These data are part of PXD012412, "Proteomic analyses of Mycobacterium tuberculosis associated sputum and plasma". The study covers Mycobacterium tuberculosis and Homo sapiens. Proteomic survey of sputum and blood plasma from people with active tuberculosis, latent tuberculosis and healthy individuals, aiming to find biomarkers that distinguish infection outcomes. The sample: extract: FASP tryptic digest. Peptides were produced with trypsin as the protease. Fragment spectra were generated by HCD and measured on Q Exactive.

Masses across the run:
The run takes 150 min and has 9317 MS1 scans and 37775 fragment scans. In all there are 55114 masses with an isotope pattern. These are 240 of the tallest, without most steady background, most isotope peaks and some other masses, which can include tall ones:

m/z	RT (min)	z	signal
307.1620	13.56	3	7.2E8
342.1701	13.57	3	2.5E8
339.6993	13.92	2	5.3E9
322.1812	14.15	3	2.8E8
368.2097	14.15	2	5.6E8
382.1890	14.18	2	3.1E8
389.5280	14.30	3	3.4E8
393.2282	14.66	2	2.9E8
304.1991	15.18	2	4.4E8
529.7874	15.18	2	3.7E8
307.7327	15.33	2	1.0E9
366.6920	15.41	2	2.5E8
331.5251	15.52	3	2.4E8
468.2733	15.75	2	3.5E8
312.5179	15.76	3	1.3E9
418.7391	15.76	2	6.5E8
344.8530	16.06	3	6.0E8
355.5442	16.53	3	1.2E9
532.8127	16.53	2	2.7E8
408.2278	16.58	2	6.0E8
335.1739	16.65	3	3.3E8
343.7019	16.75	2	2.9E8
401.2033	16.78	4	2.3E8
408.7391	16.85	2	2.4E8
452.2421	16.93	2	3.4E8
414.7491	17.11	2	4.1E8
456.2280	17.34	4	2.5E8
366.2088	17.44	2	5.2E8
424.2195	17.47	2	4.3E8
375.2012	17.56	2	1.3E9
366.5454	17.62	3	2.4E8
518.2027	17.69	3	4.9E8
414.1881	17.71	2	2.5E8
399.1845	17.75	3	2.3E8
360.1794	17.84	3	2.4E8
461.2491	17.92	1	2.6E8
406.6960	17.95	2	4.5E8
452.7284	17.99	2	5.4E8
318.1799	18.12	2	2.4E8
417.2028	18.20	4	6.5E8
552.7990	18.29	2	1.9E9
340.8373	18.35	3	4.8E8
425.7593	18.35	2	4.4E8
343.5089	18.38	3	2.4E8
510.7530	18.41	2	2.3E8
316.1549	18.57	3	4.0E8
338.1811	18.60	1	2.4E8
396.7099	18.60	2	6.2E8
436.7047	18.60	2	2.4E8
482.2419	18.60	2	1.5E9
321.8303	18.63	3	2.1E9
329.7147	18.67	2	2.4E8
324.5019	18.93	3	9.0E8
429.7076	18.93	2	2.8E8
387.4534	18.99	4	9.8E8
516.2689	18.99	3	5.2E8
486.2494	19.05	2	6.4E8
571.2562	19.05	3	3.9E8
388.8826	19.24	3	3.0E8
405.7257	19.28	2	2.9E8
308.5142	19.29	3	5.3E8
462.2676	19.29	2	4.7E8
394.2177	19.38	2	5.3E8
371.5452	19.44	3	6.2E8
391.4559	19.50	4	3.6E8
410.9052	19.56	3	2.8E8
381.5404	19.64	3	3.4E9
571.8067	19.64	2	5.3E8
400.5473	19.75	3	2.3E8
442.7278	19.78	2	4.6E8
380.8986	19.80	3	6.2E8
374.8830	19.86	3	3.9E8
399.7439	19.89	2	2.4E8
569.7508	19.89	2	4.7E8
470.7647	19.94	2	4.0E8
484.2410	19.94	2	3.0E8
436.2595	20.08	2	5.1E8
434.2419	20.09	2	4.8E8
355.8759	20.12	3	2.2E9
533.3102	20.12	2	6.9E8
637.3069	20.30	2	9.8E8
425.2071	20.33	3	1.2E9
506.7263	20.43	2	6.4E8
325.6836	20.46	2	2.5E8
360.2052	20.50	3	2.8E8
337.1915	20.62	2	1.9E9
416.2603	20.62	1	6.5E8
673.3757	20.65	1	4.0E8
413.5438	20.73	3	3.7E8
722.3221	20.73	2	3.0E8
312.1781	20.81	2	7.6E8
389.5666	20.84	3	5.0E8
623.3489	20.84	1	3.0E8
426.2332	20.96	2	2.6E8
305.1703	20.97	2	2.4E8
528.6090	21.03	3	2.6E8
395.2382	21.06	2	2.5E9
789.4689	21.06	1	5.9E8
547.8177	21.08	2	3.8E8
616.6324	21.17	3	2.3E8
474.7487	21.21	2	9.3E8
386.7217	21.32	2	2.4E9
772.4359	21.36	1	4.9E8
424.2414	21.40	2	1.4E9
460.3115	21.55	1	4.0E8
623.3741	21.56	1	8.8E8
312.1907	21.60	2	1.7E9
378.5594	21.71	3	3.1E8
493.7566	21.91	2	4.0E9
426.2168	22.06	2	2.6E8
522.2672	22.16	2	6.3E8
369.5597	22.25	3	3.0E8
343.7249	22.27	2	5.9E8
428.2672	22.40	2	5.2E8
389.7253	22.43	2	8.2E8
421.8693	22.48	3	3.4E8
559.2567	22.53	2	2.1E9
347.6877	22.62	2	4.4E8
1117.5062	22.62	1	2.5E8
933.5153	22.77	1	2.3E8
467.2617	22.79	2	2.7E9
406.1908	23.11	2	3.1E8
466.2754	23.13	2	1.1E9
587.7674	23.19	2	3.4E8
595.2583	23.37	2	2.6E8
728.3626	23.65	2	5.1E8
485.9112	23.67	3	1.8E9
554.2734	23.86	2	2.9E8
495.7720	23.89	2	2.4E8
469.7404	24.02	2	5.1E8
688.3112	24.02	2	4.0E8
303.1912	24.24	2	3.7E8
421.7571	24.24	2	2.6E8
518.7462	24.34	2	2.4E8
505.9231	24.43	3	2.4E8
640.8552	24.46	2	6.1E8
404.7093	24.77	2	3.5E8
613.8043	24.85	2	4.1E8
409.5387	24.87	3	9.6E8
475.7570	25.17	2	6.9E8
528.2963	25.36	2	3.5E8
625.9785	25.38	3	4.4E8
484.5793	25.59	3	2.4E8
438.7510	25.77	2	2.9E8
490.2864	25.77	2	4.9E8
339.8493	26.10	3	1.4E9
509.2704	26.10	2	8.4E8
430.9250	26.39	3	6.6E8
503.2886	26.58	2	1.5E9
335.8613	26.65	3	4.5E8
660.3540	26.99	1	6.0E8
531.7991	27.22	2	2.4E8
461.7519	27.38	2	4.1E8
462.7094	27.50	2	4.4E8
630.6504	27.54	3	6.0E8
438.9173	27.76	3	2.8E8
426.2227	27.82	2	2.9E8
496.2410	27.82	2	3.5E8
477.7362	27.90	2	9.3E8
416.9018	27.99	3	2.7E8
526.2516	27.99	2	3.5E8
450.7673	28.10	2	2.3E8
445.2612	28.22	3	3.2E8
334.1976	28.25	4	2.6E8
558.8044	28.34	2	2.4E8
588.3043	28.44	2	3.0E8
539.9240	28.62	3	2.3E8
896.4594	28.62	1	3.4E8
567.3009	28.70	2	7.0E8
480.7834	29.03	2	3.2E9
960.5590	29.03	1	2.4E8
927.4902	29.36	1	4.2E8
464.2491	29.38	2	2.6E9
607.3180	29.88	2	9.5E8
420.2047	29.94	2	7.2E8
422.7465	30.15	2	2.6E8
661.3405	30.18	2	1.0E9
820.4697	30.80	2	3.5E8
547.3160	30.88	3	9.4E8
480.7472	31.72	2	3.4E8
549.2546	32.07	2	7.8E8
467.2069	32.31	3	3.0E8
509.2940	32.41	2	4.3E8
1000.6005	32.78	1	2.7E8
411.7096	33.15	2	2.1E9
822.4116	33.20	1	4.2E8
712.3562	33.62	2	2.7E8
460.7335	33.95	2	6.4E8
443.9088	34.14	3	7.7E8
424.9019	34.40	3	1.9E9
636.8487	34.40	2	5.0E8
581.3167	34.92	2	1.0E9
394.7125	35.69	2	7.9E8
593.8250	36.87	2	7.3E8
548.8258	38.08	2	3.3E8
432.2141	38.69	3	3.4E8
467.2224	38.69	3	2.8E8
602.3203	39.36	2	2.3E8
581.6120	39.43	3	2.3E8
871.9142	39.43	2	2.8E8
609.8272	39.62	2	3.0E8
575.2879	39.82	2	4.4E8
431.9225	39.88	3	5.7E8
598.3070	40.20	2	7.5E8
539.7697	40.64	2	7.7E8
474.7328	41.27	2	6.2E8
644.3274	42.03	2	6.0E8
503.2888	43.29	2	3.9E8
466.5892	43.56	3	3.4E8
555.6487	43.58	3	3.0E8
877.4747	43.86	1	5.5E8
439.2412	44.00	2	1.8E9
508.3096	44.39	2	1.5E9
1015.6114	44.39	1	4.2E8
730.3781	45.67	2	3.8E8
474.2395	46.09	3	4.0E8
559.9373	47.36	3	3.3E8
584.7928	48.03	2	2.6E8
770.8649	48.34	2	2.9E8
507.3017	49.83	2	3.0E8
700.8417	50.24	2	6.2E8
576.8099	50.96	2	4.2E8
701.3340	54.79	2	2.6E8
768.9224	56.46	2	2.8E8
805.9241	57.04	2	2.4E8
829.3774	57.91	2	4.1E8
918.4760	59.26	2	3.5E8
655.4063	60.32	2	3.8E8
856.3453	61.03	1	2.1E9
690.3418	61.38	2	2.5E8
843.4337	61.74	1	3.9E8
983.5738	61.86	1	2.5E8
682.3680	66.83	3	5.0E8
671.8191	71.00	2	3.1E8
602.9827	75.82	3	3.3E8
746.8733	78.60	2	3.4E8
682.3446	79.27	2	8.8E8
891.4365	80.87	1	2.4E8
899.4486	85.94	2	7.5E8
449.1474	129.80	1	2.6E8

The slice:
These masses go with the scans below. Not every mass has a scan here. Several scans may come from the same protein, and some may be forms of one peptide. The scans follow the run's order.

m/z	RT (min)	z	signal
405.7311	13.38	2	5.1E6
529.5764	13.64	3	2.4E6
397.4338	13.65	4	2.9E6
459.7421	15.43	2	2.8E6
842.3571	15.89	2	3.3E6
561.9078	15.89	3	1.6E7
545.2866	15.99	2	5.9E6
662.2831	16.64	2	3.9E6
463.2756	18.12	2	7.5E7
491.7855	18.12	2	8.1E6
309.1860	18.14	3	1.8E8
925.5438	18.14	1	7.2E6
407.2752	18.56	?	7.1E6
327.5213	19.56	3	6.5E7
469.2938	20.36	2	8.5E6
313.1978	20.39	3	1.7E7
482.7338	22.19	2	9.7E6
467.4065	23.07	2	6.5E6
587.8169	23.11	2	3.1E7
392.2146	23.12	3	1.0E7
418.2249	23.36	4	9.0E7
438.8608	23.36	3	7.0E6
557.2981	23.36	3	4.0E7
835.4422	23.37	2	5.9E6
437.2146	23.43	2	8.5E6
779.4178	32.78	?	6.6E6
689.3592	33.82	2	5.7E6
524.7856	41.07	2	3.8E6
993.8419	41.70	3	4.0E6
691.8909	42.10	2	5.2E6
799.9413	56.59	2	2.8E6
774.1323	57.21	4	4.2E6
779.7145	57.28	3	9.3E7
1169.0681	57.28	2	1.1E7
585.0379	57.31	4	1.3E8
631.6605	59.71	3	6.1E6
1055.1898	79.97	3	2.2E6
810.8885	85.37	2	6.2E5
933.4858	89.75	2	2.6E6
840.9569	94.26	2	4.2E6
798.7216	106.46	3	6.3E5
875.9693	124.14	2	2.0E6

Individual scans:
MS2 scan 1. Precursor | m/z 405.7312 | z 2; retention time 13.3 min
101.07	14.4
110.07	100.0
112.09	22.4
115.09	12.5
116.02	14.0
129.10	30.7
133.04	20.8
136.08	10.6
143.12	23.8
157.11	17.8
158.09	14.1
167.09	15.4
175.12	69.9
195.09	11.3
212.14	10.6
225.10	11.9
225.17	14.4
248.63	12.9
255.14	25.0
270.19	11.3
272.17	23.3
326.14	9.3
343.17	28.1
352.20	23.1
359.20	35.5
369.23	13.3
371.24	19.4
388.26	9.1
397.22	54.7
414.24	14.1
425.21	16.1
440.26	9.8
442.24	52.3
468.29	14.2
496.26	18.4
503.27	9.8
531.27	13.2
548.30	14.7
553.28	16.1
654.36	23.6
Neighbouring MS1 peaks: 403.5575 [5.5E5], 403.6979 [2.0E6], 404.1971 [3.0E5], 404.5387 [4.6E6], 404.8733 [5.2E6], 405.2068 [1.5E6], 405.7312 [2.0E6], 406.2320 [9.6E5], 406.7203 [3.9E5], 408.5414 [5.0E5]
Peaks accounted for: 112.09 (imm(R-NH3)); 157.11 (y1-H2O); 158.09 (y1-NH3); 175.12 (y1); 255.14 (y2-NH3); 272.17 (y2); 326.14 (b3-NH3); 343.17 (b3); 352.20 (y3-NH3); 369.23 (y3); 397.22 (precursor-NH3^2); 414.24 (a4); 425.21 (b4-NH3); 442.24 (b4); 468.29 (y4); 654.36 (y6)
Proposed sequence: RGEVPPR (very strong)

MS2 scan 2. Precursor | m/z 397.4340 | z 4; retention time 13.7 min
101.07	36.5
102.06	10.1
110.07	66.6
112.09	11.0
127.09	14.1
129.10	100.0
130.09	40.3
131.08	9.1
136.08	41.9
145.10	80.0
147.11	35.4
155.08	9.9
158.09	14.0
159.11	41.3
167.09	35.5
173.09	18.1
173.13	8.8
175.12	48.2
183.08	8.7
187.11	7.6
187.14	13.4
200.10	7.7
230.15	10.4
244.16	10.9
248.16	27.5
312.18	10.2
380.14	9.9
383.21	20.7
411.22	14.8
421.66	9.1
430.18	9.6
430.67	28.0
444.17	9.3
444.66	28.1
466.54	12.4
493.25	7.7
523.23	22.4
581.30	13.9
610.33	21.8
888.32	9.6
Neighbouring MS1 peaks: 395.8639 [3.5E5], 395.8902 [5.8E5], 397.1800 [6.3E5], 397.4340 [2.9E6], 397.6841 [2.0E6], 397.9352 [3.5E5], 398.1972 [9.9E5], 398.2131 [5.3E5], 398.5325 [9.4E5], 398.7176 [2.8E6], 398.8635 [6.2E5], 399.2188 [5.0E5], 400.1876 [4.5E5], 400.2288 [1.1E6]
Peaks accounted for: 101.07 (imm(Q)); 102.06 (imm(E)); 110.07 (imm(H)); 129.10 (y1-H2O); 130.09 (y1-NH3); 136.08 (imm(Y)); 145.10 (a2); 147.11 (y1); 155.08 (b2-H2O); 173.09 (b2); 230.15 (y2-H2O); 248.16 (y2); 411.22 (y3); 493.25 (y8^2)
Proposed sequence: TAQEGDHGSH[+57.0215]VYTK (very weak); TAQEGDH[+57.0215]GSHVYTK (very weak)
The fragments leave the site open.

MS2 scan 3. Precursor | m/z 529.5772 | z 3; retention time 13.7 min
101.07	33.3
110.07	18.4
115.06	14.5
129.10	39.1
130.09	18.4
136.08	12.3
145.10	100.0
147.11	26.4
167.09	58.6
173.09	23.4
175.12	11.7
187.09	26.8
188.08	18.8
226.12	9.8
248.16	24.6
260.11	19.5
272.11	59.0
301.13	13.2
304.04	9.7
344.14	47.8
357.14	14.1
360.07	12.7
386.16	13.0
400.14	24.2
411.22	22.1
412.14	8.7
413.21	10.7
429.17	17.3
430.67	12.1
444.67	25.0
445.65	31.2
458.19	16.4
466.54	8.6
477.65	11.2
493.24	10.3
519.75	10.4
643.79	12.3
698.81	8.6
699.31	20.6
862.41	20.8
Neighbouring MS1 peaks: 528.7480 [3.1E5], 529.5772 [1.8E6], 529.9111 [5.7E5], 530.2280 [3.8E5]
Peaks accounted for: 101.07 (imm(Q)); 110.07 (imm(H)); 129.10 (y1-H2O); 130.09 (y1-NH3); 136.08 (imm(Y)); 145.10 (a2); 147.11 (y1); 173.09 (b2); 248.16 (y2); 386.16 (AQEG internal); 411.22 (y3); 493.24 (y8^2); 643.79 (y11^2); 698.81 (y12-H2O^2); 699.31 (y12-NH3^2)
Proposed sequence: TAQEGDHGSH[+57.0215]VYTK (very weak); TAQEGDH[+57.0215]GSHVYTK (very weak)
The fragments leave the site open.

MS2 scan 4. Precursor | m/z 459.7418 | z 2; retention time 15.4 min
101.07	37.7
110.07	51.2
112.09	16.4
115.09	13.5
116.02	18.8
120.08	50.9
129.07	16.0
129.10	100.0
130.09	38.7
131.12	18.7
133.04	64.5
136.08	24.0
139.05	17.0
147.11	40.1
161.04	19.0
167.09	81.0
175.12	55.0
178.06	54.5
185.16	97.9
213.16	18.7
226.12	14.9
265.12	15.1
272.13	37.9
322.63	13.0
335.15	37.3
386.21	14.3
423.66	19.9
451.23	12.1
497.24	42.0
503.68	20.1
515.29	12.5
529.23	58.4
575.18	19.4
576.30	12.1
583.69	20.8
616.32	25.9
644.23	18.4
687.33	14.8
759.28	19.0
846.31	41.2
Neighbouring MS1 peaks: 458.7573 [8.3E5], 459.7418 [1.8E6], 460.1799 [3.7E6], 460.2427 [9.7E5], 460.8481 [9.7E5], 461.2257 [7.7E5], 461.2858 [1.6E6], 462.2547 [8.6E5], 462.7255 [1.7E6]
Peaks accounted for: 101.07 (imm(Q)); 112.09 (imm(R-NH3)); 120.08 (imm(F)); 129.10 (y1-H2O); 130.09 (y1-NH3); 147.11 (y1); 272.13 (b2); 451.23 (precursor-NH3^2); 497.24 (b4)
Proposed sequence: RDPQFQK (strong)

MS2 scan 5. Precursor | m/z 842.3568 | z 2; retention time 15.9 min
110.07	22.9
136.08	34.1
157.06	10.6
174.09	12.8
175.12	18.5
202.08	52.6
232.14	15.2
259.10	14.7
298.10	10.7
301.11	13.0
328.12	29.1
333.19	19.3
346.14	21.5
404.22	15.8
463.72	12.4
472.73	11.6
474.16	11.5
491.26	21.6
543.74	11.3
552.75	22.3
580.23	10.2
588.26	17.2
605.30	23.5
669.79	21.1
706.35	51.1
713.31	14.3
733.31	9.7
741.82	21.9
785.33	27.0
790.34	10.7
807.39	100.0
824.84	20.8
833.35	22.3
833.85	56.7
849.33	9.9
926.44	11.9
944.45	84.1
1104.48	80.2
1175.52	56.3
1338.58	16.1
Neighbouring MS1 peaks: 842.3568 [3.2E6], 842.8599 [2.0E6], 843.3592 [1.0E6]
Peaks accounted for: 110.07 (imm(H)); 136.08 (imm(Y)); 174.09 (a2); 175.12 (y1); 202.08 (b2); 232.14 (y2); 259.10 (b3); 298.10 (C[+57.0215]H internal); 328.12 (b4-H2O); 333.19 (y3); 346.14 (b4); 404.22 (y4); 463.72 (y9-H2O^2); 472.73 (y9^2); 491.26 (y5); 543.74 (y10-H2O^2); 552.75 (y10^2); 580.23 (b6); 588.26 (y11^2); 605.30 (y6); 669.79 (y12^2); 706.35 (y7); 713.31 (y13^2); 733.31 (y14-NH3^2); 741.82 (y14^2); 785.33 (y15^2); 807.39 (y8); 833.35 (precursor-H2O^2); 833.85 (precursor-NH3^2); 926.44 (y9-H2O); 944.45 (y9); 1104.48 (y10); 1175.52 (y11); 1338.58 (y12)
Proposed sequence: NSGSYAC[+57.0215]HTTNSATGR (very strong)

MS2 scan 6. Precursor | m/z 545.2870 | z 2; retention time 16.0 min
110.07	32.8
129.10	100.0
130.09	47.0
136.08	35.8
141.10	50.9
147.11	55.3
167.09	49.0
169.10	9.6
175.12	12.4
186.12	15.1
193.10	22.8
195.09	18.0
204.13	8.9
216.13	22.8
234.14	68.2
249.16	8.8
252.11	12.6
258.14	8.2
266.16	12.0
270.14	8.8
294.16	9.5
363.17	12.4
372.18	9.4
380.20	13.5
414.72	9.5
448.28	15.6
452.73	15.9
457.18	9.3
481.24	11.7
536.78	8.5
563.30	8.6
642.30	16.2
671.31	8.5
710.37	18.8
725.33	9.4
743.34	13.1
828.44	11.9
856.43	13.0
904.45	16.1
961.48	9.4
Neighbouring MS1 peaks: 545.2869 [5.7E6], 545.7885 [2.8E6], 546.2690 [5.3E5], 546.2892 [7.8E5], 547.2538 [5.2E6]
Peaks accounted for: 110.07 (imm(H)); 129.10 (y1-H2O); 130.09 (y1-NH3); 147.11 (y1); 169.10 (b2-NH3); 186.12 (b2); 216.13 (y2-H2O); 234.14 (y2); 252.11 (GH[+57.0215] internal); 372.18 (b6^2); 380.20 (b3); 448.28 (y4); 452.73 (y7^2); 457.18 (H[+57.0215]FD internal); 481.24 (y8^2); 536.78 (precursor-NH3^2); 563.30 (y5); 642.30 (b5); 710.37 (y6); 725.33 (b6-H2O); 743.34 (b6); 828.44 (a7); 856.43 (b7); 904.45 (y7); 961.48 (y8)
Proposed sequence: KGH[+57.0215]FDTLSK (moderate)

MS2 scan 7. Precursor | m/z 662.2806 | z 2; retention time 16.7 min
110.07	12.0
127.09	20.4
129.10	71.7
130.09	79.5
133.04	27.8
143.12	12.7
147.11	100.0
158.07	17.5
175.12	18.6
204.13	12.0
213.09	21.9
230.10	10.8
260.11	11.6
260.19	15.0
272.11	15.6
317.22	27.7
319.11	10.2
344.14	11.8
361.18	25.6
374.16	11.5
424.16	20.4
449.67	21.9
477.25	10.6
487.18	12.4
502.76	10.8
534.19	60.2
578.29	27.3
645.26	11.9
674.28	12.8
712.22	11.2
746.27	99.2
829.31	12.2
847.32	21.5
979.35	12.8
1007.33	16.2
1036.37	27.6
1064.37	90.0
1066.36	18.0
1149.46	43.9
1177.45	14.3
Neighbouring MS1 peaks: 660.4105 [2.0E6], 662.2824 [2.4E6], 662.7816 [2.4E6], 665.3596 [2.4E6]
Peaks accounted for: 129.10 (y1-H2O); 130.09 (y1-NH3); 133.04 (imm(C(cam))); 147.11 (y1); 213.09 (PD internal); 260.19 (y2); 317.22 (y3); 319.11 (TC[+57.0215]G internal); 374.16 (b2); 424.16 (b6^2); 477.25 (y4); 534.19 (b3); 578.29 (y5); 746.27 (b5); 829.31 (b6-H2O); 847.32 (b6); 1036.37 (a8); 1064.37 (b8); 1149.46 (a9); 1177.45 (b9)
Proposed sequence: [+57.0215]-RC[+57.0215]C[+57.0215]PDTC[+57.0215]GIK (strong)

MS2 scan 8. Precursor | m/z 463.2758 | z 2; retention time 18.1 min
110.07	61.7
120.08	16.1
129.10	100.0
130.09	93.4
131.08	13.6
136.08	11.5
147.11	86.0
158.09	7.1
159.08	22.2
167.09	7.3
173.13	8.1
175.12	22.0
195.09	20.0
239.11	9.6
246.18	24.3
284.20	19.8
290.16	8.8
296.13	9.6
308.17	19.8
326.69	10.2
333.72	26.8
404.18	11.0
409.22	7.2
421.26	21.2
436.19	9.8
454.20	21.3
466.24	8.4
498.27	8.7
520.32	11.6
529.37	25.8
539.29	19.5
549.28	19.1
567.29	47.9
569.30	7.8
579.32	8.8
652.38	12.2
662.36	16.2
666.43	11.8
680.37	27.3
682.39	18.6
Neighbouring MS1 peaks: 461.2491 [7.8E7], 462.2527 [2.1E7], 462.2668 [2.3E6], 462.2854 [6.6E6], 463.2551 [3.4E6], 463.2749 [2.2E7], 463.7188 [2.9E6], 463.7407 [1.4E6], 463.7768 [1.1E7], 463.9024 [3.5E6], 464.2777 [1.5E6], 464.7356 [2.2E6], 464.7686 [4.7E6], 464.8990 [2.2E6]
Peaks accounted for: 110.07 (imm(H)); 129.10 (y1-H2O); 130.09 (y1-NH3); 131.08 (a2); 147.11 (y1); 159.08 (b2); 167.09 (HG-CO internal); 195.09 (HG internal); 239.11 (TH internal); 246.18 (y2); 284.20 (GLL internal); 296.13 (GTH internal); 308.17 (HGL internal); 333.72 (y6^2); 409.22 (THGL internal); 421.26 (HGLL internal); 436.19 (b5-H2O); 454.20 (b5); 529.37 (y5); 539.29 (a6); 549.28 (b6-H2O); 567.29 (b6); 652.38 (a7); 662.36 (b7-H2O); 666.43 (y6); 680.37 (b7)
Proposed sequence: TGTHGLLVK (very strong)

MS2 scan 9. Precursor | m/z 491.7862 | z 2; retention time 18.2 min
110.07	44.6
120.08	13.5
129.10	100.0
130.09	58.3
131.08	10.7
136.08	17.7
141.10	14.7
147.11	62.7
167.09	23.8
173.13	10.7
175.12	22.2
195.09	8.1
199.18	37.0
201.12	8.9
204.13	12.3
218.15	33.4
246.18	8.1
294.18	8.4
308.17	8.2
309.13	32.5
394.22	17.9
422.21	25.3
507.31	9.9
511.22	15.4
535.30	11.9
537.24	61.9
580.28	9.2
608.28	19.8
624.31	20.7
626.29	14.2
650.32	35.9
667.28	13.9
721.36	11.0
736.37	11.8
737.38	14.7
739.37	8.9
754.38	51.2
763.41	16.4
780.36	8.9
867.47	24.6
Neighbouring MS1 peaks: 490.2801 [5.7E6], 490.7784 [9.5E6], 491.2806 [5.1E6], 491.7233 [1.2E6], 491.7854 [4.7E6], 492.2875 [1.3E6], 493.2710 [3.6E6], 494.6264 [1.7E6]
Compared with scan 8, this peptide measures about 57.02 Da heavier. Recurring here: scan 8's y1 and y2. Shifted by that mass: that scan's b5 to 511.22, b6 to 624.31.
Peaks accounted for: 110.07 (imm(H)); 129.10 (y1-H2O); 130.09 (y1-NH3); 131.08 (a2); 147.11 (y1); 246.18 (y2); 511.22 (b5); 624.31 (b6)
Proposed sequence: TGTH[+57.0215]GLLVK (weak); [+57.0215]-TGTHGLLVK (very weak)
The fragments leave the site open.

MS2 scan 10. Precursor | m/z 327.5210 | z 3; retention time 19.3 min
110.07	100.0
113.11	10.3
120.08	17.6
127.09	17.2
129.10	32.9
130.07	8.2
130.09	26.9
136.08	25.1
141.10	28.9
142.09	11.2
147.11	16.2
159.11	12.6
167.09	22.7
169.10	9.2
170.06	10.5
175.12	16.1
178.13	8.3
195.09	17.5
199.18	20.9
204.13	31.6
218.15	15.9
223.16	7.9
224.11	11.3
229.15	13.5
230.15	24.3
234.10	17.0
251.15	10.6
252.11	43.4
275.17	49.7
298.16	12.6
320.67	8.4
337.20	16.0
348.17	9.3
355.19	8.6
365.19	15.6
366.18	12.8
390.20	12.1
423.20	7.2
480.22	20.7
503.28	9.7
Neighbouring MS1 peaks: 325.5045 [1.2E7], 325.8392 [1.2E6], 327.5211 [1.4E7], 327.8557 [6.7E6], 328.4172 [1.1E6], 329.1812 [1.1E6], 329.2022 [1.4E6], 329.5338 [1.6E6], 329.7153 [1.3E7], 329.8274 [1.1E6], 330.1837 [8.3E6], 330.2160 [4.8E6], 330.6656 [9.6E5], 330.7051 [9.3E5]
Peaks accounted for: 110.07 (imm(H)); 129.10 (y1-H2O); 130.09 (y1-NH3); 147.11 (y1); 199.18 (a2); 218.15 (y2); 252.11 (GGH internal); 320.67 (y5^2); 365.19 (LGGH internal); 390.20 (y3); 423.20 (HLD[+57.0215] internal); 480.22 (GHLD[+57.0215] internal); 503.28 (y4)
Proposed sequence: ILGGHLD[+57.0215]AK (moderate)

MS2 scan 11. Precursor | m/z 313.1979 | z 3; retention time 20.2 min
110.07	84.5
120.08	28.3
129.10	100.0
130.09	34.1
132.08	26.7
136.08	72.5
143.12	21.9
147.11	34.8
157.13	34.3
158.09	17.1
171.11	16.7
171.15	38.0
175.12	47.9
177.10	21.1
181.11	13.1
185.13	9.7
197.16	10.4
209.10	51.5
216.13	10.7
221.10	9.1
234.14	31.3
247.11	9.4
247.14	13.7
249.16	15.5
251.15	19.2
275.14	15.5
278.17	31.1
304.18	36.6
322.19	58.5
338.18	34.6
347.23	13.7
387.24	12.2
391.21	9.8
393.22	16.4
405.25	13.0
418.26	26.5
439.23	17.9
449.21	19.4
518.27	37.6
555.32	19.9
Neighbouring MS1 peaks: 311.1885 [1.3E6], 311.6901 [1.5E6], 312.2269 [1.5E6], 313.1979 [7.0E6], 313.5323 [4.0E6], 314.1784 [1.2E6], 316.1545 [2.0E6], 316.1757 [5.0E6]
Peaks accounted for: 110.07 (imm(H)); 129.10 (y1-H2O); 130.09 (y1-NH3); 147.11 (y1); 171.15 (a2); 216.13 (y2-H2O); 234.14 (y2); 278.17 (y5^2); 322.19 (ALH internal); 347.23 (y3); 387.24 (b8-H2O^2); 393.22 (ALHA internal); 418.26 (y4); 555.32 (y5)
Proposed sequence: VVALHALSK (very strong)

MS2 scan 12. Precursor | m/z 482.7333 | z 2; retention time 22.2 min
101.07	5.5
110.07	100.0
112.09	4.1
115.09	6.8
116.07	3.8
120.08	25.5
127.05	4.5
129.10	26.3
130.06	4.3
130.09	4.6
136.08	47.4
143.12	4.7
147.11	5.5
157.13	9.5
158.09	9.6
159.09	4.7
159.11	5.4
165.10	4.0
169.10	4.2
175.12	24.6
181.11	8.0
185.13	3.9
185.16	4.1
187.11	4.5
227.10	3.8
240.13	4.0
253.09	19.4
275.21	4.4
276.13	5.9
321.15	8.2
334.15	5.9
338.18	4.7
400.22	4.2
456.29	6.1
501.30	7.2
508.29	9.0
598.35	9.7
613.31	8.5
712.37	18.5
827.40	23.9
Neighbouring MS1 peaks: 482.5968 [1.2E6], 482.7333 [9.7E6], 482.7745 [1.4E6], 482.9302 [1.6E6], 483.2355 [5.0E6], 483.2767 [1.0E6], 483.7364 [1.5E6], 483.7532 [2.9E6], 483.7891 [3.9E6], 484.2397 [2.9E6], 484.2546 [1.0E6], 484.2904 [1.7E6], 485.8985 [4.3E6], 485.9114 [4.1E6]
Peaks accounted for: 101.07 (imm(Q)); 110.07 (imm(H)); 112.09 (imm(R-NH3)); 120.08 (imm(F)); 136.08 (imm(Y)); 158.09 (y1-NH3); 175.12 (y1); 253.09 (b2); 276.13 (FQ internal); 321.15 (y2-NH3); 334.15 (b3-H2O); 338.18 (y2); 613.31 (y4); 712.37 (y5); 827.40 (y6)
Proposed sequence: HDVFQYR (very strong)

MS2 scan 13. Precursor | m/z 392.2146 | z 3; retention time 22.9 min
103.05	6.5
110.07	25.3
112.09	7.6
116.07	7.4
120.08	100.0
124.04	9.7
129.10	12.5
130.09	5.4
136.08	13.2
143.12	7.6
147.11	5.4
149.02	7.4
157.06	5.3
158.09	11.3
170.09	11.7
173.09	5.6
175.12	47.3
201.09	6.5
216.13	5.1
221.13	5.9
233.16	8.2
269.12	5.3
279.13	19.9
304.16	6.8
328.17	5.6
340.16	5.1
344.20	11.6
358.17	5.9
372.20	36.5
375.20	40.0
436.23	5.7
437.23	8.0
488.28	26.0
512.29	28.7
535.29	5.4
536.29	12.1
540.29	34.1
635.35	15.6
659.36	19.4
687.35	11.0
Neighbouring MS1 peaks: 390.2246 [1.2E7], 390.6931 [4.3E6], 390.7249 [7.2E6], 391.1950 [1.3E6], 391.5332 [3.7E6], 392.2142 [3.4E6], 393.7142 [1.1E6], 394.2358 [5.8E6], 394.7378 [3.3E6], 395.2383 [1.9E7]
Peaks accounted for: 112.09 (imm(R-NH3)); 120.08 (imm(F)); 158.09 (y1-NH3); 173.09 (AE-CO internal); 175.12 (y1); 201.09 (AE internal); 304.16 (y2); 344.20 (a3); 358.17 (y3-NH3); 372.20 (b3); 375.20 (y3); 488.28 (y4); 512.29 (a5); 540.29 (b5); 635.35 (y5); 659.36 (a6); 687.35 (b6)
Proposed sequence: RNTPAFLAER (very strong)

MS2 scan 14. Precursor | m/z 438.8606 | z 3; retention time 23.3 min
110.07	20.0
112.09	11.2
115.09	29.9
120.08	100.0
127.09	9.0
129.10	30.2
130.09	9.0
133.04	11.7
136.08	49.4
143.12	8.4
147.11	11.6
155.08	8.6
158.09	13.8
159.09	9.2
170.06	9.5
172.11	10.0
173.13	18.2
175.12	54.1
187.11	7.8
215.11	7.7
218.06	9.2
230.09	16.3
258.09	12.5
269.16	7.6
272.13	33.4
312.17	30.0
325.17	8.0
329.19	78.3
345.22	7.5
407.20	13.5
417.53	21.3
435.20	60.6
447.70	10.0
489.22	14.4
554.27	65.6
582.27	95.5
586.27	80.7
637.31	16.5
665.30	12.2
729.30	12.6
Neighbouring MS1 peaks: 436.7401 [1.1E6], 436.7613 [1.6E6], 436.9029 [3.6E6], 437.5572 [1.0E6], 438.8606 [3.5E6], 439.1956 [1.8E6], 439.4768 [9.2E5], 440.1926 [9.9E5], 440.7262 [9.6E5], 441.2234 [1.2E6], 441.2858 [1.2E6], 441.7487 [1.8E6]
Peaks accounted for: 112.09 (imm(R-NH3)); 120.08 (imm(F)); 127.09 (PG-CO internal); 133.04 (imm(C(cam))); 136.08 (imm(Y)); 155.08 (PG internal); 158.09 (y1-NH3); 175.12 (y1); 215.11 (y2-NH3); 230.09 (PC[+57.0215]-CO internal); 258.09 (PC[+57.0215] internal); 272.13 (b2); 312.17 (y3-NH3); 329.19 (y3); 407.20 (a3); 417.53 (precursor-CH4SO^3); 435.20 (b3); 489.22 (y4); 554.27 (a4); 582.27 (b4); 586.27 (y5); 665.30 (b5-CH4SO); 729.30 (b5)
Proposed sequence: RDYFM[+15.9949]PC[+57.0215]PGR (very strong)

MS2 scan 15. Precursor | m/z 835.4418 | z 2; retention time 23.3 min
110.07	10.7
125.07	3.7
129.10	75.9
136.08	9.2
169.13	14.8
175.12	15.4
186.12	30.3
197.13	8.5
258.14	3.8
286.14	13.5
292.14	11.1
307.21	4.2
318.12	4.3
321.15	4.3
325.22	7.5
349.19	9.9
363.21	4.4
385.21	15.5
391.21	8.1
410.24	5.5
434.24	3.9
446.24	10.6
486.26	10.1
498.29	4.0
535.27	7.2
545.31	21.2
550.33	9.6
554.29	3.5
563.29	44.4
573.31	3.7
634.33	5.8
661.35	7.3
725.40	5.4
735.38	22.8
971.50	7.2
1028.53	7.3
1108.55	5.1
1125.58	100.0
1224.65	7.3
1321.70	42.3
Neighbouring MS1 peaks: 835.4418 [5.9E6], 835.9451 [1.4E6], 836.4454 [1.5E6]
Peaks accounted for: 110.07 (imm(H)); 136.08 (imm(Y)); 169.13 (PV-CO internal); 175.12 (y1); 186.12 (GK internal); 197.13 (PV internal); 292.14 (PGH internal); 318.12 (y2-NH3); 325.22 (KPV internal); 349.19 (b3); 391.21 (VPGH internal); 446.24 (b4); 486.26 (y8^2); 535.27 (y4); 545.31 (b5); 554.29 (y10-H2O^2); 563.29 (y10^2); 634.33 (y5); 661.35 (y12^2); 725.40 (y13^2); 735.38 (y6); 971.50 (y8); 1028.53 (y9); 1108.55 (y10-NH3); 1125.58 (y10); 1224.65 (y11); 1321.70 (y12)
Proposed sequence: YGKPVPGHVTVSIC[+57.0215]R (very strong)

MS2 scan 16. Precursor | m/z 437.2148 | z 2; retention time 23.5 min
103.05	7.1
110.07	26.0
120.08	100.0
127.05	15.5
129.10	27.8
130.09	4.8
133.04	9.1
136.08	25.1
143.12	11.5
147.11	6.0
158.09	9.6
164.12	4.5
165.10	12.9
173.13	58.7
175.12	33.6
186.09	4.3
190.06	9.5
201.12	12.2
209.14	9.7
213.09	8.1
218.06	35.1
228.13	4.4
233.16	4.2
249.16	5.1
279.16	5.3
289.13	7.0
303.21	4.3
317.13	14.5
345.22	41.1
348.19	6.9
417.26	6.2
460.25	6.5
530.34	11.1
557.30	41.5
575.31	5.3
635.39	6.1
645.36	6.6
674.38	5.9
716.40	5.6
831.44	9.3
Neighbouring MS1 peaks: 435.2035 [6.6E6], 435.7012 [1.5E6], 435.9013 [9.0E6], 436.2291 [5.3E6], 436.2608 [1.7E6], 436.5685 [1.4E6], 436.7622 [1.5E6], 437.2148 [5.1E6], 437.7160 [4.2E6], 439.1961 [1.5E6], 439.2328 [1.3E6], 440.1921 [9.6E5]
Peaks accounted for: 133.04 (a1); 158.09 (y1-NH3); 175.12 (y1); 190.06 (a2); 218.06 (b2); 279.16 (y5^2); 289.13 (a3); 317.13 (b3); 345.22 (y3); 460.25 (y4); 557.30 (y5)
Proposed sequence: C[+57.0215]GVPDLGR (very strong)
Likely co-fragmented peptide: FQSLNADINKR [z=3] - 303.21 (y2); 417.26 (y3); 530.34 (y4); 645.36 (y5); 716.40 (y6)

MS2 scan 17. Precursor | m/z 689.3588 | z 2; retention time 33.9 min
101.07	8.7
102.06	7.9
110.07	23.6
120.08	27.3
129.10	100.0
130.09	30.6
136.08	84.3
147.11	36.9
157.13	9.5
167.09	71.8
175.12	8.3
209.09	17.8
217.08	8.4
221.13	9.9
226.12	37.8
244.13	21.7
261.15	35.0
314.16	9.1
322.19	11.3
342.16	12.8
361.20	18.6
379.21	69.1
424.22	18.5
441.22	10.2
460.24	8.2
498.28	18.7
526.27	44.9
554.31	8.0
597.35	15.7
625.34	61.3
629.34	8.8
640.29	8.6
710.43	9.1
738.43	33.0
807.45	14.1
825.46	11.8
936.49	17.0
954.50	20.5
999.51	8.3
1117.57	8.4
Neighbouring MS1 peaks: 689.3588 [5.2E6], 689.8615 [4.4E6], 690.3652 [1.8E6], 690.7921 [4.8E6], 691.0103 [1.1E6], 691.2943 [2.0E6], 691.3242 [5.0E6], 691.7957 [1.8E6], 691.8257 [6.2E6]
Peaks accounted for: 102.06 (imm(E)); 110.07 (imm(H)); 120.08 (imm(F)); 129.10 (y1-H2O); 130.09 (y1-NH3); 136.08 (imm(Y)); 147.11 (y1); 157.13 (a2); 217.08 (SE internal); 244.13 (y2-NH3); 261.15 (y2); 314.16 (H[+57.0215]F-CO internal); 342.16 (H[+57.0215]F internal); 361.20 (b3-H2O); 379.21 (b3); 424.22 (y3); 441.22 (H[+57.0215]FV internal); 498.28 (a4); 526.27 (b4); 597.35 (a5); 625.34 (b5); 640.29 (y5); 710.43 (a6); 738.43 (b6); 807.45 (b7-H2O); 825.46 (b7); 936.49 (b8-H2O); 954.50 (b8); 999.51 (y8); 1117.57 (b9)
Proposed sequence: ALH[+57.0215]FVISEYNK (weak); [+57.0215]-ALHFVISEYNK (very weak)
The fragments leave the site open.

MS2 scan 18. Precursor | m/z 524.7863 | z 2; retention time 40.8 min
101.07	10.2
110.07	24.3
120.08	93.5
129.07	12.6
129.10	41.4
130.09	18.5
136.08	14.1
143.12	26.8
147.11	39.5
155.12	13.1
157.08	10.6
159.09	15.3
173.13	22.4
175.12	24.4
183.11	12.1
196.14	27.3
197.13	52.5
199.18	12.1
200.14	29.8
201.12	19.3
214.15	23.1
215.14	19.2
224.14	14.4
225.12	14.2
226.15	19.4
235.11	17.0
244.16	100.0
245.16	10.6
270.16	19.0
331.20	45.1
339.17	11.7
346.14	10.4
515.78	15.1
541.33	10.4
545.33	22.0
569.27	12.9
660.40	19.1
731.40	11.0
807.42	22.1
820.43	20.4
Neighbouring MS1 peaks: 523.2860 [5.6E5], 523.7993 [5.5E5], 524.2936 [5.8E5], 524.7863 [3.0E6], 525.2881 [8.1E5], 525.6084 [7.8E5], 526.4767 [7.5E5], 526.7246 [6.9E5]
Peaks accounted for: 101.07 (a1); 120.08 (imm(F)); 129.10 (y1-H2O); 130.09 (y1-NH3); 147.11 (y1); 173.13 (LS-CO internal); 183.11 (LS-H2O internal); 197.13 (TL-H2O internal); 201.12 (LS internal); 214.15 (a2); 215.14 (TL internal); 224.14 (b2-H2O); 225.12 (b2-NH3); 226.15 (y2-H2O); 244.16 (y2); 331.20 (y3); 339.17 (b3-H2O); 515.78 (precursor-H2O^2); 545.33 (y5); 807.42 (y7)
Proposed sequence: QLDFTLSPK (very strong)

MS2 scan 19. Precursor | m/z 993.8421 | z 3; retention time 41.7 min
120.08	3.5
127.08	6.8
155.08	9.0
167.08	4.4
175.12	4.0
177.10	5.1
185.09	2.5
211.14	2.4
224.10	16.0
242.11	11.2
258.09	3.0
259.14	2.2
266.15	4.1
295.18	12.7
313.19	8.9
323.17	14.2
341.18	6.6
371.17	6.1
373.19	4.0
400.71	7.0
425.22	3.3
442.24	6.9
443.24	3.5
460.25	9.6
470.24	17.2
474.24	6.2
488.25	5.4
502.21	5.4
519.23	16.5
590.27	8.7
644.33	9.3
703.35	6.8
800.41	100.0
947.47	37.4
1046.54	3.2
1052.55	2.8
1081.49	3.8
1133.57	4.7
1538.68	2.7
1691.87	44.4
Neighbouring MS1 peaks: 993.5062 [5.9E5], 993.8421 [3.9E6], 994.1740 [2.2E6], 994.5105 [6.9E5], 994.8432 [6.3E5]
Peaks accounted for: 120.08 (imm(F)); 175.12 (y1); 502.21 (b5)
Proposed sequence: ETAEAYLGKKVTHAVVTVPAYFN[+0.9840]DAQR (very weak); ETAEAYLGKKVTHAVVTVPAYFNDAQ[+0.9840]R (very weak); DLMVTASSETSISLIWTKASGPIDHYR isolated at M+1 (very weak)

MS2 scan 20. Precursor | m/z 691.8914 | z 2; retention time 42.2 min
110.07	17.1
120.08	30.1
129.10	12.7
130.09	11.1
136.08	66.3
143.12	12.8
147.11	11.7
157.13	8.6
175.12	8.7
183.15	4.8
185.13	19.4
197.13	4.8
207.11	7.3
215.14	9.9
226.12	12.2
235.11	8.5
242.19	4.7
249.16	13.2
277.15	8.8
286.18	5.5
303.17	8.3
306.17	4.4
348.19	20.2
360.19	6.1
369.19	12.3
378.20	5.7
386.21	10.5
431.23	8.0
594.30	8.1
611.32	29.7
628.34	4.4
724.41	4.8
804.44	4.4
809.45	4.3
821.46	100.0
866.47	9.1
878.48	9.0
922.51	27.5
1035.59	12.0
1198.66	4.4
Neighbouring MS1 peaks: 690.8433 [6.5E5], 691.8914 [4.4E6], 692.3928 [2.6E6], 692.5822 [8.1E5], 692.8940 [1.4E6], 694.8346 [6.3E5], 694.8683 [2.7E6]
Peaks accounted for: 136.08 (imm(Y)); 157.13 (a2); 175.12 (y1); 185.13 (b2); 197.13 (LT-H2O internal); 207.11 (AY-CO internal); 215.14 (LT internal); 226.12 (PQ internal); 235.11 (AY internal); 249.16 (YL-CO internal); 277.15 (YL internal); 348.19 (b3); 360.19 (YLT-H2O internal); 369.19 (y3-NH3); 378.20 (YLT internal); 386.21 (y3); 594.30 (y5-NH3); 611.32 (y5); 724.41 (y6); 804.44 (y7-NH3); 821.46 (y7); 922.51 (y8); 1035.59 (y9); 1198.66 (y10)
Proposed sequence: IAYLTPLPQPNR (very strong)

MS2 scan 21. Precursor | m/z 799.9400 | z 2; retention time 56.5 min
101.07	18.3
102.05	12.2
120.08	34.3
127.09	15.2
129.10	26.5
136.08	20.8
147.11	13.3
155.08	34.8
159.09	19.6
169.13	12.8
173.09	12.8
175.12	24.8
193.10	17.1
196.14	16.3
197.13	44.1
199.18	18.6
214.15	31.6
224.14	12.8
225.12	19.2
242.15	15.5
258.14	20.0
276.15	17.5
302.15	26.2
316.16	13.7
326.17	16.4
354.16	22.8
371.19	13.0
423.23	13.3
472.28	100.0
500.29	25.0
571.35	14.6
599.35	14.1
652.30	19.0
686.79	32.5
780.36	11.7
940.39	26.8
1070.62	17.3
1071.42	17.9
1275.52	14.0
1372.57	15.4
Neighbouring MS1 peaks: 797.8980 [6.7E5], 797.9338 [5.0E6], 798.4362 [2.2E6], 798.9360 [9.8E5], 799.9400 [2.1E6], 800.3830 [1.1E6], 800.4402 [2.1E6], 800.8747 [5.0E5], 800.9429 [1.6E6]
Peaks accounted for: 101.07 (a1); 102.05 (imm(E)); 120.08 (imm(F)); 129.10 (y1-H2O); 147.11 (y1); 169.13 (VP-CO internal); 197.13 (VP internal); 214.15 (a2); 224.14 (b2-H2O); 225.12 (b2-NH3); 242.15 (b2); 258.14 (y2-H2O); 276.15 (y2); 316.16 (PAF internal); 326.17 (PVE internal); 354.16 (b3-NH3); 371.19 (b3); 472.28 (y4); 500.29 (PAFLA internal); 571.35 (y5); 599.35 (PAFLAV internal); 1070.62 (y10)
Proposed sequence: QLEASPAFLAVPVEK (very strong)

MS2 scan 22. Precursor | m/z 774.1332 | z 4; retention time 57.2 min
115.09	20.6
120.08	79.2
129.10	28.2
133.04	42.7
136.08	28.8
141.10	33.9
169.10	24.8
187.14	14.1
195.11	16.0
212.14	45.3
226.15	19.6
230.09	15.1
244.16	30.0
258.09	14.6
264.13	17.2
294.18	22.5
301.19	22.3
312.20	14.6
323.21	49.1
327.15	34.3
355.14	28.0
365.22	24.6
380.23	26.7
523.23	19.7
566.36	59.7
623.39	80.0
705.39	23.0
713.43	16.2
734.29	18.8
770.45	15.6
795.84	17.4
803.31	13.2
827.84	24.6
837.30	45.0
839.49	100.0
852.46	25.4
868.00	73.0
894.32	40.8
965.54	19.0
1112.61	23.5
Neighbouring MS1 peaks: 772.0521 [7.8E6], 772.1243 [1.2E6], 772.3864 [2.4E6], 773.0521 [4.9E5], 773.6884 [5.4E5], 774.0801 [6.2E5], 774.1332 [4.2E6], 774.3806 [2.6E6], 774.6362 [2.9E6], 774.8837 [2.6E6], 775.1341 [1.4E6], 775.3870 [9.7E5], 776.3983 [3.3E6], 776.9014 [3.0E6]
Peaks accounted for: 120.08 (imm(F)); 129.10 (y1-H2O); 133.04 (imm(C(cam))); 226.15 (y2-H2O); 244.16 (y2); 294.18 (PPV internal); 323.21 (PPK internal); 355.14 (C[+57.0215]PP internal); 365.22 (APPV internal); 523.23 (PPC[+57.0215]PA internal); 566.36 (y5); 713.43 (y6); 734.29 (b5); 839.49 (y16^2); 894.32 (b6)
Proposed sequence: KC[+57.0215]C[+57.0215]VE[+57.0215]C[+57.0215]PPC[+57.0215]PAPPVAGPSVFLFPPKPK (very weak); KC[+57.0215]C[+57.0215]VEC[+57.0215]PPC[+57.0215]PAPPVAGPSVFLFPPK[+57.0215]PK (very weak)
The fragments leave the site open.

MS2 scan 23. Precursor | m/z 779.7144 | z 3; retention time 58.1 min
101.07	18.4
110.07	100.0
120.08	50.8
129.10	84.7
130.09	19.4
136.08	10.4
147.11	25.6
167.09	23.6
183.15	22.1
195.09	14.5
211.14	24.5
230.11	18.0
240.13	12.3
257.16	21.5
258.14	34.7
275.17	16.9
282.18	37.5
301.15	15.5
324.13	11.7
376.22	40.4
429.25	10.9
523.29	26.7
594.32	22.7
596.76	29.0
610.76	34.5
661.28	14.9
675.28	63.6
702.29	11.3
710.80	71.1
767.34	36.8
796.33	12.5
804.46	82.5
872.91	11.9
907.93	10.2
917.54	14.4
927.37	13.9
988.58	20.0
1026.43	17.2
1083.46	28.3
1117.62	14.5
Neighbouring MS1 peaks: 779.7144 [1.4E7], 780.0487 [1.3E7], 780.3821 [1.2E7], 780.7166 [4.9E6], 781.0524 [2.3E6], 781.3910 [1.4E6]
Peaks accounted for: 101.07 (imm(Q)); 110.07 (imm(H)); 120.08 (imm(F)); 129.10 (y1-H2O); 130.09 (y1-NH3); 147.11 (y1); 167.09 (GH-CO internal); 183.15 (LP-CO internal); 195.09 (GH internal); 211.14 (LP internal); 230.11 (TQ internal); 257.16 (y2-H2O); 258.14 (y2-NH3); 275.17 (y2); 282.18 (ALP internal); 301.15 (b3); 324.13 (GHE internal); 376.22 (y3); 429.25 (PLAF internal); 523.29 (y4); 594.32 (y5); 610.76 (b11^2); 675.28 (b12^2); 702.29 (b13-NH3^2); 710.80 (b13^2); 767.34 (b14^2); 796.33 (b7); 804.46 (y7); 907.93 (b17^2); 917.54 (y8); 927.37 (b8); 988.58 (y9); 1026.43 (b9); 1083.46 (b10); 1117.62 (y10)
Proposed sequence: KGDTFSC[+57.0215]MVGHEALPLAFTQK (very strong)

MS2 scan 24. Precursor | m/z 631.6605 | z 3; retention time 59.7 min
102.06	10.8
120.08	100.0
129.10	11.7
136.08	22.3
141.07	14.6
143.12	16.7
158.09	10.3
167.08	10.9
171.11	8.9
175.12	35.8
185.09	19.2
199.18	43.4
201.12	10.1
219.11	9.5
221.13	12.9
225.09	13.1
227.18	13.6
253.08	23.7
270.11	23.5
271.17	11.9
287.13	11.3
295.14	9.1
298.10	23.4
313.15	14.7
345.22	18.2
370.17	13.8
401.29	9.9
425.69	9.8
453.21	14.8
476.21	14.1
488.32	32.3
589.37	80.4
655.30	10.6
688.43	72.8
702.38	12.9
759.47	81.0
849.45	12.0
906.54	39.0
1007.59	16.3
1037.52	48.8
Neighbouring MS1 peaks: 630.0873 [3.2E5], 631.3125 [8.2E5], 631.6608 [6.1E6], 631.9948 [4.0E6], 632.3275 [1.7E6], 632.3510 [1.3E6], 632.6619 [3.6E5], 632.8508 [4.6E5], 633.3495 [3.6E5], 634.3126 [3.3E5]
Peaks accounted for: 120.08 (imm(F)); 143.12 (AV-CO internal); 158.09 (y1-NH3); 167.08 (PS-H2O internal); 171.11 (AV internal); 175.12 (y1); 185.09 (PS internal); 199.18 (IL-CO internal); 201.12 (VT internal); 219.11 (FA internal); 227.18 (IL internal); 271.17 (y2-NH3); 287.13 (a2); 295.14 (PSQ-H2O internal); 298.10 (b2-NH3); 313.15 (PSQ internal); 370.17 (PSQG internal); 401.29 (y3); 488.32 (y4); 589.37 (y5); 688.43 (y6); 759.47 (y7); 906.54 (y8); 1007.59 (y9)
Proposed sequence: QE[+57.0215]PSQGTTTFAVTSILR (weak); [+57.0215]-QEPSQGTTTFAVTSILR (very weak)
The fragments leave the site open.

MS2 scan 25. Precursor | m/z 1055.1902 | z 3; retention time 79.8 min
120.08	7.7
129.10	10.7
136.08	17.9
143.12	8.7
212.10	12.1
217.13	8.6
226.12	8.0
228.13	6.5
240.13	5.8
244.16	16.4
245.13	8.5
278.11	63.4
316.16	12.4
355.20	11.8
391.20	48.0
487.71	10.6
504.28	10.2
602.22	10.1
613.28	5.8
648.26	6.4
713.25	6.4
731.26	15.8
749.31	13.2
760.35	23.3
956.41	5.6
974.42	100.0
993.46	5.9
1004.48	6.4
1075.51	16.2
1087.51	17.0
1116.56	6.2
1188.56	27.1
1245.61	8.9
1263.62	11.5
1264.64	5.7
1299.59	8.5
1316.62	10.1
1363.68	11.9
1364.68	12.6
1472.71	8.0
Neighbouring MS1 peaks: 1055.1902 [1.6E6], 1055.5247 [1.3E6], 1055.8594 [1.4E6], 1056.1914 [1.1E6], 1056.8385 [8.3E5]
Peaks accounted for: 120.08 (imm(F)); 129.10 (y1-H2O); 136.08 (imm(Y)); 217.13 (FP-CO internal); 226.12 (PQ internal); 228.13 (NI internal); 244.16 (y2); 245.13 (FP internal); 278.11 (b2); 316.16 (PFA internal); 355.20 (y3-H2O); 391.20 (b3); 487.71 (y8^2); 504.28 (b4); 602.22 (PQTC[+57.0215]D internal); 613.28 (PEKEE internal); 648.26 (y5); 731.26 (PQTC[+57.0215]DE internal); 749.31 (y6); 760.35 (PEKEEF internal); 956.41 (y8-H2O); 974.42 (y8); 1087.51 (y9); 1116.56 (b9); 1188.56 (y10); 1245.61 (b10-H2O); 1263.62 (b10); 1299.59 (y11-NH3); 1316.62 (y11); 1472.71 (y13)
Proposed sequence: YNILPEKEEFPFALGVQTLPQTC[+57.0215]DEPK (very strong)

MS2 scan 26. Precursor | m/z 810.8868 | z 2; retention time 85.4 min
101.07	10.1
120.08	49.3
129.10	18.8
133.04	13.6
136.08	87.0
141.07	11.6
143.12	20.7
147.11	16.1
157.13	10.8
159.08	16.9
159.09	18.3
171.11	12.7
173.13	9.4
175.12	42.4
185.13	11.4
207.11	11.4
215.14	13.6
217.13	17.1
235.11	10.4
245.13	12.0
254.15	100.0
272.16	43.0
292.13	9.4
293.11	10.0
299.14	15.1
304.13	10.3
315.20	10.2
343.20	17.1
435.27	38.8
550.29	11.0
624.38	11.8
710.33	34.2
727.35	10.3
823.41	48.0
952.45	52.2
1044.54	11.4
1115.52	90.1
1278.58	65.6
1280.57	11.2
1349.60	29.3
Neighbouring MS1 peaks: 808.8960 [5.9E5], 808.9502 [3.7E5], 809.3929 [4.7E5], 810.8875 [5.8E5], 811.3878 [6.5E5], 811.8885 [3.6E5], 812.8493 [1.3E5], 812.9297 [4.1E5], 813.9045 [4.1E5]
Peaks accounted for: 120.08 (imm(F)); 133.04 (imm(C(cam))); 136.08 (imm(Y)); 141.07 (b2-H2O); 157.13 (LA-CO internal); 159.08 (b2); 175.12 (y1); 185.13 (LA internal); 207.11 (AY-CO internal); 215.14 (TL internal); 235.11 (AY internal); 254.15 (b3-H2O); 272.16 (b3); 293.11 (YE internal); 315.20 (a4); 343.20 (b4); 435.27 (y3); 550.29 (y4); 710.33 (y5); 823.41 (y6); 952.45 (y7); 1115.52 (y8); 1278.58 (y9); 1349.60 (y10)
Proposed sequence: GTLAYYEIC[+57.0215]DFLR (very strong)

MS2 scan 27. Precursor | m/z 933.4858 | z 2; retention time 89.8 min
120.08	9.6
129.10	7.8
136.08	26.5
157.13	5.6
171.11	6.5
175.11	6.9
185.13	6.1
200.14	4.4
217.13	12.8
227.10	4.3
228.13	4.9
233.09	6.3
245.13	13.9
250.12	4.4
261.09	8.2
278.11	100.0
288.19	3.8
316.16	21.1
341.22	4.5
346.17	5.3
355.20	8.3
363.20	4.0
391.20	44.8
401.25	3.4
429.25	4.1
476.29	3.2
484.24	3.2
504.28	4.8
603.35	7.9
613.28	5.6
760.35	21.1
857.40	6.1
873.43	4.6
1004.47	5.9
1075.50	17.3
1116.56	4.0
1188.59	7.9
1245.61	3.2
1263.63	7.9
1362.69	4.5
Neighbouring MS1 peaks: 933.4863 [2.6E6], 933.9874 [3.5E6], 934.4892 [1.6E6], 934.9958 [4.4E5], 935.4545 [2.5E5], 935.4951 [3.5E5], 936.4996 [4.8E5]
Compared with scan 25, this peptide measures about 1297.59 Da lighter. Shared peaks include scan 25's b2, b3, b4, b9 and b10.
Peaks accounted for: 120.08 (imm(F)); 136.08 (imm(Y)); 157.13 (AL-CO internal); 171.11 (LG internal); 175.11 (y2); 185.13 (AL internal); 200.14 (NI-CO internal); 217.13 (FP-CO internal); 227.10 (PE internal); 228.13 (NI internal); 245.13 (FP internal); 250.12 (a2); 261.09 (b2-NH3); 278.11 (b2); 288.19 (y3); 316.16 (PFA internal); 341.22 (y4-H2O); 355.20 (PEK internal); 363.20 (a3); 391.20 (b3); 429.25 (PFAL internal); 476.29 (a4); 484.24 (PEKE internal); 504.28 (b4); 603.35 (y6); 613.28 (PEKEE internal); 760.35 (PEKEEF internal); 1116.56 (b9); 1245.61 (b10-H2O); 1263.63 (b10); 1362.69 (y12)
Proposed sequence: YNILPEKEEFPFALGV (strong)

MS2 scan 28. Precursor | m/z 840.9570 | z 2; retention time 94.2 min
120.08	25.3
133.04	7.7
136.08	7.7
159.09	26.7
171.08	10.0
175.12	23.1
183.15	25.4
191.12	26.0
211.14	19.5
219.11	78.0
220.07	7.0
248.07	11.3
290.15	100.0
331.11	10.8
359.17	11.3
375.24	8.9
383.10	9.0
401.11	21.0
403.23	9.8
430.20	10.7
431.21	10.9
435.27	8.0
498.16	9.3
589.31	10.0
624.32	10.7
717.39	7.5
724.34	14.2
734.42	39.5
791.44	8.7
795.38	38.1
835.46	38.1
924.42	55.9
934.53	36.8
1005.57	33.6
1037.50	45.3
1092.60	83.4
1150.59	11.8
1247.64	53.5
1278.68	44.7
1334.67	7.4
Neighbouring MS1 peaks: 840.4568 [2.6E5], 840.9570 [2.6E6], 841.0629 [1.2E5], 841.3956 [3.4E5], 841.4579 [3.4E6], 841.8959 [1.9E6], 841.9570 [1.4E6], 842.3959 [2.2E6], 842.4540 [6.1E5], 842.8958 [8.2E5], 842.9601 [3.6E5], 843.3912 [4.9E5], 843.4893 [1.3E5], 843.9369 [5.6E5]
Peaks accounted for: 120.08 (imm(F)); 159.09 (imm(W)); 175.12 (y1); 183.15 (PL-CO internal); 191.12 (a2); 211.14 (PL internal); 219.11 (b2); 290.15 (b3); 375.24 (a4); 403.23 (b4); 589.31 (b5); 717.39 (y6-NH3); 734.42 (y6); 835.46 (y7); 934.53 (y8); 1005.57 (y9); 1092.60 (y10); 1278.68 (y11)
Proposed sequence: AFALWSAVTPLTFTR (very strong)
Likely co-fragmented peptide: C[+57.0215]STSPLLEAC[+57.0215]EFLR [z=2] - 248.07 (b2); 435.27 (y3); 724.34 (y5); 795.38 (y6); 924.42 (y7); 1037.50 (y8); 1150.59 (y9); 1247.64 (y10); 1334.67 (y11)

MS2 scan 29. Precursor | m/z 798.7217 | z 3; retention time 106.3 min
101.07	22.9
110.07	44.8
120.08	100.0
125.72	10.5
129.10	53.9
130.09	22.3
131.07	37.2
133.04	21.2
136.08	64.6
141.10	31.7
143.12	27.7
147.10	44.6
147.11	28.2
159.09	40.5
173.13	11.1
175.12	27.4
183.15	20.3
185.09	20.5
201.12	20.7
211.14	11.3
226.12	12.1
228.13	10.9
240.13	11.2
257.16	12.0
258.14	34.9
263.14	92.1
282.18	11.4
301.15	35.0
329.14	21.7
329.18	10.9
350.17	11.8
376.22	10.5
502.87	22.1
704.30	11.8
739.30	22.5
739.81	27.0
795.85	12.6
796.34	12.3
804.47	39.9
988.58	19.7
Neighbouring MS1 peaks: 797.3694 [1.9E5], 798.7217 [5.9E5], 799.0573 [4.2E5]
Peaks accounted for: 101.07 (imm(Q)); 110.07 (imm(H)); 120.08 (imm(F)); 129.10 (y1-H2O); 130.09 (y1-NH3); 133.04 (imm(C(cam))); 147.11 (y1); 257.16 (y2-H2O); 258.14 (y2-NH3); 282.18 (ALP internal); 301.15 (b3); 376.22 (y3); 795.85 (b14^2); 804.47 (y7); 988.58 (y9)
Proposed sequence: KGDTFSC[+57.0215]MVGH[+57.0215]EALPLAFTQK (very weak); KGDTFSC[+57.0215]MVGHE[+57.0215]ALPLAFTQK (very weak)
The fragments leave the site open.

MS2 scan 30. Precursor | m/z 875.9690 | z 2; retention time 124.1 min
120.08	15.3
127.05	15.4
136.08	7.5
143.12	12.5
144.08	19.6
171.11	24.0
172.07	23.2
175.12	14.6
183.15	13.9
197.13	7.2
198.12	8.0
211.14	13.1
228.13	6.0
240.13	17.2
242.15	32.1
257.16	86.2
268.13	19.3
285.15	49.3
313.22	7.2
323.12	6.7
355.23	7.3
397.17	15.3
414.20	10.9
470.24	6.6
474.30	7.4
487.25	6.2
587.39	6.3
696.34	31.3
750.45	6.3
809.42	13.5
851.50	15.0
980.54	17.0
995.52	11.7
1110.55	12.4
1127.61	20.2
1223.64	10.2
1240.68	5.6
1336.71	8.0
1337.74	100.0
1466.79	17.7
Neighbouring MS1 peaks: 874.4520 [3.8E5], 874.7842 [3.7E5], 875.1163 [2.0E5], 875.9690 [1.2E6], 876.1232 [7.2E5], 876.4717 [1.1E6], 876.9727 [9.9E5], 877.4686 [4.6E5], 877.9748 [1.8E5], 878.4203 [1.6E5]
Peaks accounted for: 120.08 (imm(F)); 136.08 (imm(Y)); 144.08 (a1); 172.07 (b1); 175.12 (y1); 183.15 (PL-CO internal); 211.14 (PL internal); 257.16 (a2); 268.13 (b2-NH3); 285.15 (b2); 397.17 (b3-NH3); 414.20 (b3); 474.30 (y4); 487.25 (EPLF internal); 587.39 (y5); 750.45 (y6); 851.50 (y7); 980.54 (y8); 1127.61 (y9); 1240.68 (y10); 1337.74 (y11); 1466.79 (y12)
Proposed sequence: [+57.0215]-NLEPLFETYLSVLR (moderate)

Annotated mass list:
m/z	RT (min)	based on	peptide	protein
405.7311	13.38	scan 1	RGEVPPR	HPX
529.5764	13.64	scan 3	TAQEGDHGSH[+57.0215]VYTK (only a guess)	A2M, if the peptide is right
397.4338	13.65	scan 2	TAQEGDHGSH[+57.0215]VYTK (only a guess)	A2M, if the peptide is right
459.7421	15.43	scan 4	RDPQFQK	GPI
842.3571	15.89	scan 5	NSGSYAC[+57.0215]HTTNSATGR	CEACAM8
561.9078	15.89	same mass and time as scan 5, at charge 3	NSGSYAC[+57.0215]HTTNSATGR	CEACAM8
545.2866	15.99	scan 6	KGH[+57.0215]FDTLSK (uncertain)	S100A12, if the peptide is right
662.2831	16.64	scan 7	[+57.0215]-RC[+57.0215]C[+57.0215]PDTC[+57.0215]GIK	SLPI
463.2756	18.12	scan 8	TGTHGLLVK	A2M
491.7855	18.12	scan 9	TGTH[+57.0215]GLLVK (uncertain)	A2M, if the peptide is right
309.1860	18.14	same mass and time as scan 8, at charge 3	TGTHGLLVK	A2M
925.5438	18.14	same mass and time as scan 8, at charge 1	TGTHGLLVK	A2M
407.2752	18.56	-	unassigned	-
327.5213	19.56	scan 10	ILGGHLD[+57.0215]AK (uncertain)	HP (or a close relative), if the peptide is right
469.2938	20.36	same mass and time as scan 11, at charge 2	VVALHALSK	A2M
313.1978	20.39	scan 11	VVALHALSK	A2M
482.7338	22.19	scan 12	HDVFQYR	MMP9
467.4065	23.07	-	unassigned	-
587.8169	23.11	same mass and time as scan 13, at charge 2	RNTPAFLAER	ANXA3
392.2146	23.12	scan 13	RNTPAFLAER	ANXA3
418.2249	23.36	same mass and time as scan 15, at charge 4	YGKPVPGHVTVSIC[+57.0215]R	A2M
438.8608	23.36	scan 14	RDYFM[+15.9949]PC[+57.0215]PGR	HPX
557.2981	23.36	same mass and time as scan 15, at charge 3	YGKPVPGHVTVSIC[+57.0215]R	A2M
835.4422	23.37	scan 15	YGKPVPGHVTVSIC[+57.0215]R	A2M
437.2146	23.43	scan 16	C[+57.0215]GVPDLGR	MMP9
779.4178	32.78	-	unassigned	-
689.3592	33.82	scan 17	ALH[+57.0215]FVISEYNK (uncertain)	CST2, if the peptide is right
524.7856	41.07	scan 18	QLDFTLSPK	MGAM
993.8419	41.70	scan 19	ETAEAYLGKKVTHAVVTVPAYFN[+0.9840]DAQR (only a guess)	HSPA5, if the peptide is right
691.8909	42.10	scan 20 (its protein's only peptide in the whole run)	IAYLTPLPQPNR	MGST1 (rests on one peptide)
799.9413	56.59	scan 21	QLEASPAFLAVPVEK	A2M
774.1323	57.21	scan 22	KC[+57.0215]C[+57.0215]VE[+57.0215]C[+57.0215]PPC[+57.0215]PAPPVAGPSVFLFPPKPK (only a guess)	IGHG2, if the peptide is right
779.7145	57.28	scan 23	KGDTFSC[+57.0215]MVGHEALPLAFTQK	IGHA1
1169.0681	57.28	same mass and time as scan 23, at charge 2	KGDTFSC[+57.0215]MVGHEALPLAFTQK	IGHA1
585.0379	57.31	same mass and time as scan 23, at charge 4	KGDTFSC[+57.0215]MVGHEALPLAFTQK	IGHA1
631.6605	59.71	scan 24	QE[+57.0215]PSQGTTTFAVTSILR (only a guess)	IGHA1, if the peptide is right
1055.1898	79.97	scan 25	YNILPEKEEFPFALGVQTLPQTC[+57.0215]DEPK	A2M
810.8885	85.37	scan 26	GTLAYYEIC[+57.0215]DFLR	CHI3L1
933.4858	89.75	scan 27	YNILPEKEEFPFALGV	A2M
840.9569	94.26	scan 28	AFALWSAVTPLTFTR	MMP9
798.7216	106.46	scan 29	KGDTFSC[+57.0215]MVGH[+57.0215]EALPLAFTQK (only a guess)	IGHA1, if the peptide is right
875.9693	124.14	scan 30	[+57.0215]-NLEPLFETYLSVLR (uncertain)	KRT4 (or a close relative), a contaminant, if the peptide is right

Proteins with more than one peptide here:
- Scans 1 and 14: 2 peptides of Hemopexin (HPX, P02790). These scans cover residues 213-219 and 225-234 of its 462 residues.
- Scans 8, 11, 15, 21, 25 and 27: 6 peptides of Alpha-2-macroglobulin (A2M, P01023). These scans cover residues 256-270, 508-516, 827-841, 1255-1263 and 1330-1356 of its 1474 residues. Scans 2, 3 and 9 may belong here too.
- Scans 12, 16 and 28: 3 peptides of Matrix metalloproteinase-9 (MMP9, P14780). These scans cover residues 99-106, 144-158 and 662-668 of its 707 residues.